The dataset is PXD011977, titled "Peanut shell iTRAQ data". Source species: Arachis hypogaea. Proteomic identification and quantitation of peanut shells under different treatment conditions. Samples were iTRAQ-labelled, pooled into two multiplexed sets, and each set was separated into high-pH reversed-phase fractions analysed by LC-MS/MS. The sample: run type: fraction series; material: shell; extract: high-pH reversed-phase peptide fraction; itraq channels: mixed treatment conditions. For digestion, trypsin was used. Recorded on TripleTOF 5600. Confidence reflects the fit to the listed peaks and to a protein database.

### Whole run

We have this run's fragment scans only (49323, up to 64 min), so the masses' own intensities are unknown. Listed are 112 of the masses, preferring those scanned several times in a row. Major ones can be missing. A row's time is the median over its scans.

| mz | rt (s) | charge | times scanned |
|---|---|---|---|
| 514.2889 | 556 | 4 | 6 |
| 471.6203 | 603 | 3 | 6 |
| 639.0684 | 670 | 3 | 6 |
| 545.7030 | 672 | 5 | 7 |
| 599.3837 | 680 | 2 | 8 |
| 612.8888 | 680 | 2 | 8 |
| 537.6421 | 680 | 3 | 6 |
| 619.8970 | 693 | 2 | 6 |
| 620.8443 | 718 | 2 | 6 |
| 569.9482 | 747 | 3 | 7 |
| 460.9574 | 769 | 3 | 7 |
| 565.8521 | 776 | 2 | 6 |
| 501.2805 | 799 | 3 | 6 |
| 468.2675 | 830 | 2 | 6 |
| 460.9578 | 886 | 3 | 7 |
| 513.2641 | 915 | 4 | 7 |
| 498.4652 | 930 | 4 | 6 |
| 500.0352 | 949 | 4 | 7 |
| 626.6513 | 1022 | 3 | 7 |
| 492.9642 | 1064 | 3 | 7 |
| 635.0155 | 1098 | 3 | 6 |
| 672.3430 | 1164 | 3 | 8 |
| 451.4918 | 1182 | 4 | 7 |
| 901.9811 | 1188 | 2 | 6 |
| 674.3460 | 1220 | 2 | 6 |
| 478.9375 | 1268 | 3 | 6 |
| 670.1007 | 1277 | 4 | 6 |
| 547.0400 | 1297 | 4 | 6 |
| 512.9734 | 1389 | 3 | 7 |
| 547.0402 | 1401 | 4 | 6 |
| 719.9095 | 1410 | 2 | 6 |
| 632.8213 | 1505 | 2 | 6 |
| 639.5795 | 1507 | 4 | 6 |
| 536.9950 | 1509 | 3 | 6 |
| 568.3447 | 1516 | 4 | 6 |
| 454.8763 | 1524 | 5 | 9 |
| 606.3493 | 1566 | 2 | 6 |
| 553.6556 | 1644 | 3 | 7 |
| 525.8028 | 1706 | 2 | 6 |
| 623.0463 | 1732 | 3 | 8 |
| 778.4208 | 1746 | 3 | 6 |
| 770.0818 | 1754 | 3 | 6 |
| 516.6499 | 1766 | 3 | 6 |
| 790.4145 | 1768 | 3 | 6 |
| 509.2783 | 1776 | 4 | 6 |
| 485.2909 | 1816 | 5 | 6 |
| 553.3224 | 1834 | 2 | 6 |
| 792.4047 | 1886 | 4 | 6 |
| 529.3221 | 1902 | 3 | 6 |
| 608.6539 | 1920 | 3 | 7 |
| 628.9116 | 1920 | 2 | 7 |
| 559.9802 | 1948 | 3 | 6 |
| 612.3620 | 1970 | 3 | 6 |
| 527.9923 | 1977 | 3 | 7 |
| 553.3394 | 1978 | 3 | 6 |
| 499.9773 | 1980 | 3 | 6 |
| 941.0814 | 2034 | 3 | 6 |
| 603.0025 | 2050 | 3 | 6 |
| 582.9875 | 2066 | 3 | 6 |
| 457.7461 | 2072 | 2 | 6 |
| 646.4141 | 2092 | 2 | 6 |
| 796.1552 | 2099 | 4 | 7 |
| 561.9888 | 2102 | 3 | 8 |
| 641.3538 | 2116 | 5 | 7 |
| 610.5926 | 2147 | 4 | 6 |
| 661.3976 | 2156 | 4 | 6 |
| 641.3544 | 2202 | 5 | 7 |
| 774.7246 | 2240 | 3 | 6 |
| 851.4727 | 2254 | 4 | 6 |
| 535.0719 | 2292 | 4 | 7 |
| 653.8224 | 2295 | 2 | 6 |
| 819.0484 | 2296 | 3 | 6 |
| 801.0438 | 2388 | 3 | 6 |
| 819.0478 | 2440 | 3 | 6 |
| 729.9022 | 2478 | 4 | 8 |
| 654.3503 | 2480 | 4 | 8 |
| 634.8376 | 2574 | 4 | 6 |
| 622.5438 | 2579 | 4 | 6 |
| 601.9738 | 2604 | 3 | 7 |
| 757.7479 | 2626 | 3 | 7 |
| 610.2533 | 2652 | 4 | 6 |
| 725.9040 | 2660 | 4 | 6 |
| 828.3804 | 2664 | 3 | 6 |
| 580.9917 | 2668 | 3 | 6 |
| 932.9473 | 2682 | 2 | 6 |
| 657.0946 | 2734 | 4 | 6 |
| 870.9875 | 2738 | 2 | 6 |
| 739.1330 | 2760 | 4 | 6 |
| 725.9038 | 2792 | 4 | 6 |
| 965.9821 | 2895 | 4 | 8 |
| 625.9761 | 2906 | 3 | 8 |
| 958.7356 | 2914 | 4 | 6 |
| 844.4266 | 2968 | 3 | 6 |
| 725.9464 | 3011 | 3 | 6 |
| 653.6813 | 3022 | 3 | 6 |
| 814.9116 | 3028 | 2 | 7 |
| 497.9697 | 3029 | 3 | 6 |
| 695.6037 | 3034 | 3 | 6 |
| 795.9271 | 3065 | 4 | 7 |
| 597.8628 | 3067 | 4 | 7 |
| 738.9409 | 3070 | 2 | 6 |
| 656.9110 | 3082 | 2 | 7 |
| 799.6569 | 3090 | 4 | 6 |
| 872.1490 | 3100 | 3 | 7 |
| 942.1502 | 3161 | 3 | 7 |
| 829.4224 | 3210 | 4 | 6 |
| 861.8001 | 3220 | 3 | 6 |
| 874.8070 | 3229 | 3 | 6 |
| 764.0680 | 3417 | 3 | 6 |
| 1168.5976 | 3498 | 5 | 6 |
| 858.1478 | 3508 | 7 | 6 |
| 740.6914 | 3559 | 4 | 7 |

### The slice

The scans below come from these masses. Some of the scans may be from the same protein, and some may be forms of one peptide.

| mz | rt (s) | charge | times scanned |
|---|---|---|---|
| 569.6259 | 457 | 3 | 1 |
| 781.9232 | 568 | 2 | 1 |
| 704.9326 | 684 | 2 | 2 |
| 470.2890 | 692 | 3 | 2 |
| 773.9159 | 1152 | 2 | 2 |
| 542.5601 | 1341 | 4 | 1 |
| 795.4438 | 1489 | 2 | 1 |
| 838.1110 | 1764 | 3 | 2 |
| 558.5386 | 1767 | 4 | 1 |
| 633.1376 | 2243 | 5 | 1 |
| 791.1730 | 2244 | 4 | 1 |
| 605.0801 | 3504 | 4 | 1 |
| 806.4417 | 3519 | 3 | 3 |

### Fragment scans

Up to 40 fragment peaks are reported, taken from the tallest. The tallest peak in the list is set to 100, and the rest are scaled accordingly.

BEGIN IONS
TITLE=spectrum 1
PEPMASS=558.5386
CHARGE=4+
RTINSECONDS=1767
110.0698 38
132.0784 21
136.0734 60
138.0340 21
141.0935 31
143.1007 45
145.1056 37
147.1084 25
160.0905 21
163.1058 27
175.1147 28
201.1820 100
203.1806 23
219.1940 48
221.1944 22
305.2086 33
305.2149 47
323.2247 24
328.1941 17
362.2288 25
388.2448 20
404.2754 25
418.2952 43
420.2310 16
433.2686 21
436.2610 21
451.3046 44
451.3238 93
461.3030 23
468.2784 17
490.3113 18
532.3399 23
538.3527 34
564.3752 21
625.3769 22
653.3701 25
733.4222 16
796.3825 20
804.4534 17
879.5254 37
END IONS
Fragment assignments: none made
Putative peptide: no confident match

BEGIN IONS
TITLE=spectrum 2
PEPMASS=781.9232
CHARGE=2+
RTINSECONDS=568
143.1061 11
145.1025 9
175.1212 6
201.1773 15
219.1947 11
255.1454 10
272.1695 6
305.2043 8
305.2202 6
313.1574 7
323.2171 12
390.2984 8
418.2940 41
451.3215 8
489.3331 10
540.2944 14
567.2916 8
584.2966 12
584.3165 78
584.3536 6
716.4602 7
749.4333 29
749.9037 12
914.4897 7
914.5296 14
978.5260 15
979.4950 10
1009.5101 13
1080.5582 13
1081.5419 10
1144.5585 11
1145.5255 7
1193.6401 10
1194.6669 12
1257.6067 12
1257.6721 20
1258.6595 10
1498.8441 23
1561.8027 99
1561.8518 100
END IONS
Fragment assignments: 584.3165 y5, 418.2940 b1, 978.5260 b6, 914.5296 b6-CH4SO, 1009.5101 y9-CH4SO, 1144.5585 y10, 255.1454 y2-NH3, 489.3331 b2, 567.2916 y5-NH3, 390.2984 a1, 716.4602 b4, 175.1212 y1, 272.1695 y2
Putative peptide: [iTRAQ8plex]-IAINM[Oxidation]DPNTPR as its M+1 isotope
How sure: secure
Runners-up: none
Source protein: Peroxidase (Ahy_A01g003432, A0A445ETI3)

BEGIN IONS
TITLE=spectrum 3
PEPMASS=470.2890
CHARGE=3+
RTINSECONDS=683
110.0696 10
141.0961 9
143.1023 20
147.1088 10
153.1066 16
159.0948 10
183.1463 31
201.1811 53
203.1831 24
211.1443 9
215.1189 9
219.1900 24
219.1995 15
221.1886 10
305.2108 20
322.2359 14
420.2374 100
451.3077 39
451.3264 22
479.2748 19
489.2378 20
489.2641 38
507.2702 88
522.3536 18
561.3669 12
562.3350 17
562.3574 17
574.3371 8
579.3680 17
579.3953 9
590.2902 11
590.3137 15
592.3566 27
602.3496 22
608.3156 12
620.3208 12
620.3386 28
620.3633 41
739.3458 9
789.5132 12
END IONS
Fragment assignments: 420.2374 b1, 507.2702 b2, 620.3633 b3, 489.2641 b2-H2O, 592.3566 a3, 451.3264 y1, 602.3496 b3-H2O, 305.2108 tag ion, 479.2748 a2, 562.3574 y2-NH3, 579.3680 y2, 561.3669 y2-H2O, 789.5132 y4, 211.1443 LP internal
Putative peptide: [iTRAQ8plex]-DSLPIQK[iTRAQ8plex]
How sure: uncertain
Runners-up: [iTRAQ8plex]-DSIPIQK[iTRAQ8plex], uncertain
The sequence fits with Ile and with Leu.
Source protein: RNA helicase (Ahy_A02g005555, A0A445E6Z9)

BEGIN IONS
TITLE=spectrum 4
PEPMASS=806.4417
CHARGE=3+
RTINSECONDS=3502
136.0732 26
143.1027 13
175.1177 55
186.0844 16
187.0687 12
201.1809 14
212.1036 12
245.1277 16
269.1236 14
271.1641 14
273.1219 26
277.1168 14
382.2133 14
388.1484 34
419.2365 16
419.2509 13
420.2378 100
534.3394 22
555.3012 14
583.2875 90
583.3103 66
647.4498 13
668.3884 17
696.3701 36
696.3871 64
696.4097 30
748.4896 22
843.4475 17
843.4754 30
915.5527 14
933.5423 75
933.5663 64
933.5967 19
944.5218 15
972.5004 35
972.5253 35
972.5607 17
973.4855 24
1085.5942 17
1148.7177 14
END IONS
Fragment assignments: 420.2378 b1, 933.5423 y8, 583.3103 b2, 696.3871 b3, 175.1177 y1, 972.5004 b5, 136.0732 imm. Y, 534.3394 y4, 668.3884 a3, 843.4475 b4, 1085.5942 b6, 915.5527 y8-H2O, 277.1168 FE internal, 555.3012 a2
Putative peptide: [iTRAQ8plex]-DYIFELGENVGQTIIFVR
How sure: secure
Runners-up: none
Source protein: RNA helicase (Ahy_A02g005555, A0A445E6Z9)

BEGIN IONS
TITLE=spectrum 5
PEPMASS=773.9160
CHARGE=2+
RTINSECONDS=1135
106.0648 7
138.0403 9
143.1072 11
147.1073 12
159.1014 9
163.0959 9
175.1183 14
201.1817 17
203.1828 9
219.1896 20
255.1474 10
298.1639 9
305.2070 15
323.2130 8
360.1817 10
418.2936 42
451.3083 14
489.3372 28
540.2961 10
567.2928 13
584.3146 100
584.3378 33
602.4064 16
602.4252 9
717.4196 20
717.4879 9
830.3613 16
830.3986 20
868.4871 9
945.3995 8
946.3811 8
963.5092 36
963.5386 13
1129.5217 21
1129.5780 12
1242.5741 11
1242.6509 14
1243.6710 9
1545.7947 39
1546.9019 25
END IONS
Fragment assignments: 584.3146 y5, 418.2936 b1, 963.5092 b6, 489.3372 b2, 1129.5217 y10, 830.3986 y7, 175.1183 y1, 567.2928 y5-NH3, 255.1474 y2-NH3, 602.4252 b3, 945.3995 y8
Putative peptide: [iTRAQ8plex]-IAIN[Deamidated]MDPNTPR
How sure: probable
Runners-up: none
Source protein: Peroxidase (Ahy_A01g003432, A0A445ETI3)

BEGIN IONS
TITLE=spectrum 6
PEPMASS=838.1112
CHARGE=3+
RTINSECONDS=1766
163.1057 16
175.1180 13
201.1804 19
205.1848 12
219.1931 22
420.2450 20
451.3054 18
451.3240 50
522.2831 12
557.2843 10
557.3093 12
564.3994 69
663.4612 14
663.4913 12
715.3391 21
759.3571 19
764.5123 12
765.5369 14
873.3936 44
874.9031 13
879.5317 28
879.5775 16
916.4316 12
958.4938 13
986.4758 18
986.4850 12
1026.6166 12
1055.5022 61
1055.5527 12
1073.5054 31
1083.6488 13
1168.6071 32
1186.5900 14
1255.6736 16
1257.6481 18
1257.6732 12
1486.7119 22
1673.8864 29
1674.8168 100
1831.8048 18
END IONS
Fragment assignments: 564.3994 y2, 1055.5022 b7-H2O, 451.3240 y1, 873.3936 b5, 1168.6071 b8-H2O, 1073.5054 b7, 879.5317 y5, 1486.7119 b12, 715.3391 b11++, 420.2450 b1, 759.3571 b4, 1257.6481 b9, 1831.8048 b15-H2O, 1255.6736 y9, 663.4612 y3, 1186.5900 b8, 958.4938 a6, 1083.6488 y7, 874.9031 b14++, 986.4850 b6, 764.5123 y4, 557.3093 b2, 916.4316 b15-H2O++, 1026.6166 y6
Putative peptide: [iTRAQ8plex]-DHSDNLSLAGDGFDTVIK[iTRAQ8plex]
How sure: secure
Runners-up: none
Source protein: Peroxidase (Ahy_A01g003432, A0A445ETI3)

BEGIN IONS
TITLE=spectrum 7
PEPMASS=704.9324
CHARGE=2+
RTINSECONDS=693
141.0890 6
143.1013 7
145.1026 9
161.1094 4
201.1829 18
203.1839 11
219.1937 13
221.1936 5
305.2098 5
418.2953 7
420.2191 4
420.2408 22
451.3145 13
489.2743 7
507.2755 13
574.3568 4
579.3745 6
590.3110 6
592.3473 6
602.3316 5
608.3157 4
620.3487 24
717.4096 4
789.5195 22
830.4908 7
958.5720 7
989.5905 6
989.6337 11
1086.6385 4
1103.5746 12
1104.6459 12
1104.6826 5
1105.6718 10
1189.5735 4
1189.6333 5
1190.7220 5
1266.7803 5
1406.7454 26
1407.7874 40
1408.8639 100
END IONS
Fragment assignments: 1408.8639 precursor, 620.3487 b3, 420.2408 b1, 789.5195 y4, 507.2755 b2, 451.3145 y1, 989.6337 y6, 830.4908 b5, 579.3745 y2, 717.4096 b4
Putative peptide: [iTRAQ8plex]-DSLPIQK[iTRAQ8plex]
How sure: uncertain
Runners-up: [iTRAQ8plex]-DSIPIQK[iTRAQ8plex], uncertain
The sequence fits with Ile and with Leu.
Source protein: RNA helicase (Ahy_A02g005555, A0A445E6Z9)

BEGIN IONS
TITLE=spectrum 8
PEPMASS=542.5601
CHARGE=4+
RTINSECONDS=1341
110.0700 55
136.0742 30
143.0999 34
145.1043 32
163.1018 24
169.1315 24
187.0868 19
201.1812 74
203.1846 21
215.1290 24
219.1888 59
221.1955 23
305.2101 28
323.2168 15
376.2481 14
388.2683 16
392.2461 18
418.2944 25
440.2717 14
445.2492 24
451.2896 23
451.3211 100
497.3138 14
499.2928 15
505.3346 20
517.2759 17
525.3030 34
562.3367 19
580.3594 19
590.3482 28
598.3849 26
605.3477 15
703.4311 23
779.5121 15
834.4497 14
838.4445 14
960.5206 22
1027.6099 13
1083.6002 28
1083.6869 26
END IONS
Fragment assignments: 451.3211 y1, 110.0700 imm. H, 525.3030 b2, 136.0742 imm. Y, 598.3849 y2, 445.2492 b5++, 960.5206 b6, 497.3138 a2, 1027.6099 y6-NH3
Putative peptide: [iTRAQ8plex]-GYLHNAYIHPVFK[iTRAQ8plex]
How sure: probable
Runners-up: none
Source protein: Uncharacterized protein (Ahy_A04g021575, A0A445DKV2)

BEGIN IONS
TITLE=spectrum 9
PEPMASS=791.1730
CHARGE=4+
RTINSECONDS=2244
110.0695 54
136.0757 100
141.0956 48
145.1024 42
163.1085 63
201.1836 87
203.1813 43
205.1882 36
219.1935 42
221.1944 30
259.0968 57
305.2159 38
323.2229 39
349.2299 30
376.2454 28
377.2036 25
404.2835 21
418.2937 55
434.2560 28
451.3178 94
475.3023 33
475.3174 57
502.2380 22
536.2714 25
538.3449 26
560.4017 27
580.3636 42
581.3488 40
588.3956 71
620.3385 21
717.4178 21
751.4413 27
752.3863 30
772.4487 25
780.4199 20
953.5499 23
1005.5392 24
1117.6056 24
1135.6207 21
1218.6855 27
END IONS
Fragment assignments: 136.0757 imm. Y, 451.3178 y1, 588.3956 b3, 475.3174 b2, 418.2937 b1, 110.0695 imm. H, 580.3636 y2, 560.4017 a3, 1218.6855 y8, 1005.5392 y14++, 717.4178 y3
Putative peptide: [iTRAQ8plex]-LGIYSDAGAFTC[Carbamidomethyl]QVRPGSIFHEK[iTRAQ8plex]
How sure: probable
Runners-up: none
Source protein: Alpha-galactosidase (Ahy_B10g104153, A0A444X4U2)

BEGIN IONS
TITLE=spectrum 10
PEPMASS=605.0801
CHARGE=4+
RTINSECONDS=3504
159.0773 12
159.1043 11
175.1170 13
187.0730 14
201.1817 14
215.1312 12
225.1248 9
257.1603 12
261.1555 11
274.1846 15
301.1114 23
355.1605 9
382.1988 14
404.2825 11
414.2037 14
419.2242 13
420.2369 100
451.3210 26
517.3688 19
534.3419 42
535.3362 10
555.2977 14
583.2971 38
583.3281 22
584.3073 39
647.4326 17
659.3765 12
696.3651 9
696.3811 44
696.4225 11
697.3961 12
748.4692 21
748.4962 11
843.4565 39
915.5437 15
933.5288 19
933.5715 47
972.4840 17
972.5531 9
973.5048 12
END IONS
Same neutral mass as scan 4, in a different charge state and at about the same time. The peaks in common include scan 4's b1, b2, b3, b4, b5, y1, y4 and y8.
Fragment assignments: 420.2369 b1, 696.3811 b3, 534.3419 y4, 843.4565 b4, 583.2971 b2, 301.1114 GEN internal, 748.4692 y6, 933.5288 y8, 972.4840 b5, 647.4326 y5, 274.1846 y2, 915.5437 y8-H2O, 555.2977 a2, 175.1170 y1, 257.1603 y2-NH3, 261.1555 IF internal
Putative peptide: [iTRAQ8plex]-DYIFELGENVGQTIIFVR
How sure: secure
Runners-up: none
Source protein: RNA helicase (Ahy_A02g005555, A0A445E6Z9)

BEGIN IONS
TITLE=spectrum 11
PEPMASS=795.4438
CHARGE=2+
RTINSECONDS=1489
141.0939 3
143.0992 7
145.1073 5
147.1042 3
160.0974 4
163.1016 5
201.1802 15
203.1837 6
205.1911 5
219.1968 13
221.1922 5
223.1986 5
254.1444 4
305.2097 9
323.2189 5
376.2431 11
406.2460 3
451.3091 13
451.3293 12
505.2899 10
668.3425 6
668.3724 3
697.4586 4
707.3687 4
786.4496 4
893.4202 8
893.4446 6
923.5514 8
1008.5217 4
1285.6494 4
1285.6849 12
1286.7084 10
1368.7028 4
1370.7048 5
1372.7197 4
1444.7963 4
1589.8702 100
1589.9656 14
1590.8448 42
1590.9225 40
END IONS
Fragment assignments: 1589.8702 precursor, 893.4202 b5, 697.4586 y3, 707.3687 b3, 786.4496 precursor-H2O++
Putative peptide: [iTRAQ8plex]-TWDADFVK[iTRAQ8plex]
How sure: probable
Runners-up: none
Source protein: SKP1-like protein (Ahy_Scaffold1g107147, A0A444WUM1)

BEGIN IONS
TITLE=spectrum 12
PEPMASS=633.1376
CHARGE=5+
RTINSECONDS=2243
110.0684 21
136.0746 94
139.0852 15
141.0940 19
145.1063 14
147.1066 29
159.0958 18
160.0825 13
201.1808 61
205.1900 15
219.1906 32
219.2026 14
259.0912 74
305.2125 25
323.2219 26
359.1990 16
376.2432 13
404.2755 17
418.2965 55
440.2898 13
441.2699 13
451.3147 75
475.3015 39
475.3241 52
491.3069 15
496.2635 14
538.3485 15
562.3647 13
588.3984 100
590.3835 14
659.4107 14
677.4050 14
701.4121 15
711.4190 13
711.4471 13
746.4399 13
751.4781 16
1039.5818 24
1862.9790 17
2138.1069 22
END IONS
The same neutral mass as scan 9, in a different charge state and at about the same time. Shared peaks include that scan's b1, b2, b3 and y1.
Fragment assignments: 588.3984 b3, 136.0746 imm. Y, 451.3147 y1, 418.2965 b1, 475.3241 b2, 305.2125 tag ion, 2138.1069 y16, 110.0684 imm. H, 1862.9790 y13, 751.4781 b4
Putative peptide: [iTRAQ8plex]-LGIYSDAGAFTC[Carbamidomethyl]QVRPGSIFHEK[iTRAQ8plex]
How sure: probable
Runners-up: none
Source protein: Alpha-galactosidase (Ahy_B10g104153, A0A444X4U2)

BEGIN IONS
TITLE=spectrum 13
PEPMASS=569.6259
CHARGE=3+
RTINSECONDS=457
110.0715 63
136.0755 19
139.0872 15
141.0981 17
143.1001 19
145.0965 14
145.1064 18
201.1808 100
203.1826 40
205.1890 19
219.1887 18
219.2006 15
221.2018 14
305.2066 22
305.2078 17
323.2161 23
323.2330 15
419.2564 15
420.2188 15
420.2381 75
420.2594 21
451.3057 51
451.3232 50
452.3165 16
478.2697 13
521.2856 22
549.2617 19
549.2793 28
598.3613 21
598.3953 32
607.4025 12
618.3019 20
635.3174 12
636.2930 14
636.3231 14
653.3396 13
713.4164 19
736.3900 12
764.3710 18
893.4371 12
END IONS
Fragment assignments: 420.2381 b1, 451.3232 y1, 598.3953 y2, 549.2793 b2, 521.2856 a2, 618.3019 b3-H2O, 713.4164 y3, 764.3710 b4, 636.3231 b3, 635.3174 y8-H2O++
Putative peptide: [iTRAQ8plex]-DESQETDFK[iTRAQ8plex]
How sure: secure
Runners-up: none
Source protein: Survival protein SurE-like phosphatase/nucleotidase domain-containing protein (Ahy_B08g094366, A0A444Y8Y9)

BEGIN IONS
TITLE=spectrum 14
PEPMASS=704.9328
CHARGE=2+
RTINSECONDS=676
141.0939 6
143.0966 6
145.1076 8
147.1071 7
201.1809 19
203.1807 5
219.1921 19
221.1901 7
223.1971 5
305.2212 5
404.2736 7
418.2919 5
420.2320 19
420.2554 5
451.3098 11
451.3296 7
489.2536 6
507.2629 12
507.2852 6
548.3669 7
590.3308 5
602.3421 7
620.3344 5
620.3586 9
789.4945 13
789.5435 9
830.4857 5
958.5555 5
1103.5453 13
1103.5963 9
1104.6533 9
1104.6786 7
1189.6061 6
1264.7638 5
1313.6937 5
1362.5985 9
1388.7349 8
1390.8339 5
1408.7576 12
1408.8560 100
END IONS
Fragment assignments: 420.2320 b1, 789.4945 y4, 507.2629 b2, 451.3098 y1, 620.3586 b3, 602.3421 b3-H2O, 489.2536 b2-H2O, 830.4857 b5, 958.5555 b6
Putative peptide: [iTRAQ8plex]-DSLPIQK[iTRAQ8plex]
How sure: uncertain
Runners-up: [iTRAQ8plex]-DSIPIQK[iTRAQ8plex], uncertain
The sequence fits with Ile and with Leu.
Source protein: RNA helicase (Ahy_A02g005555, A0A445E6Z9)

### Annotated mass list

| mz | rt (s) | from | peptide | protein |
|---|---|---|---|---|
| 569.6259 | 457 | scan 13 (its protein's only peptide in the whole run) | [iTRAQ8plex]-DESQETDFK[iTRAQ8plex] | Survival protein SurE-like phosphatase/nucleotidase domain-containing protein (A0A444Y8Y9) (rests on one peptide) |
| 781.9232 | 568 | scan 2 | [iTRAQ8plex]-IAINM[Oxidation]DPNTPR as its M+1 isotope | Peroxidase (A0A445ETI3) |
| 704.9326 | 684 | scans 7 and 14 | [iTRAQ8plex]-DSLPIQK[iTRAQ8plex] (I or L uncertain) | RNA helicase (A0A445E6Z9) |
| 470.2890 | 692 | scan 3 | [iTRAQ8plex]-DSLPIQK[iTRAQ8plex] (I or L uncertain) | RNA helicase (A0A445E6Z9) |
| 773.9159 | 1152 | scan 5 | [iTRAQ8plex]-IAIN[Deamidated]MDPNTPR | Peroxidase (A0A445ETI3) |
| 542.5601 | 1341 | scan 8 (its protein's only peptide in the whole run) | [iTRAQ8plex]-GYLHNAYIHPVFK[iTRAQ8plex] | Uncharacterized protein (A0A445DKV2) (rests on one peptide) |
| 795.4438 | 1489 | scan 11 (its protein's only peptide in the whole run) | [iTRAQ8plex]-TWDADFVK[iTRAQ8plex] | SKP1-like protein (A0A444WUM1) (rests on one peptide) |
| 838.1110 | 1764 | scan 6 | [iTRAQ8plex]-DHSDNLSLAGDGFDTVIK[iTRAQ8plex] | Peroxidase (A0A445ETI3) |
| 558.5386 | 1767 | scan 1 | no label | - |
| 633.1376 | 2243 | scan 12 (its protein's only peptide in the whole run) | [iTRAQ8plex]-LGIYSDAGAFTC[Carbamidomethyl]QVRPGSIFHEK[iTRAQ8plex] | Alpha-galactosidase (A0A444X4U2) (rests on one peptide) |
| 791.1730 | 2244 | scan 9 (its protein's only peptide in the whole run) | [iTRAQ8plex]-LGIYSDAGAFTC[Carbamidomethyl]QVRPGSIFHEK[iTRAQ8plex] | Alpha-galactosidase (A0A444X4U2) (rests on one peptide) |
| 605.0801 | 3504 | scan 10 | [iTRAQ8plex]-DYIFELGENVGQTIIFVR | RNA helicase (A0A445E6Z9) |
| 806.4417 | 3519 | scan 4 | [iTRAQ8plex]-DYIFELGENVGQTIIFVR | RNA helicase (A0A445E6Z9) |

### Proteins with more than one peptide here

- Scans 2, 5 and 6: 2 peptides of Peroxidase (Ahy_A01g003432, A0A445ETI3). These scans cover residues 92-109 and 241-251 of its 325 residues.
- Scans 3, 4, 7, 10 and 14: 2 peptides of RNA helicase (Ahy_A02g005555, A0A445E6Z9). These scans cover residues 241-247 and 371-388 of its 538 residues.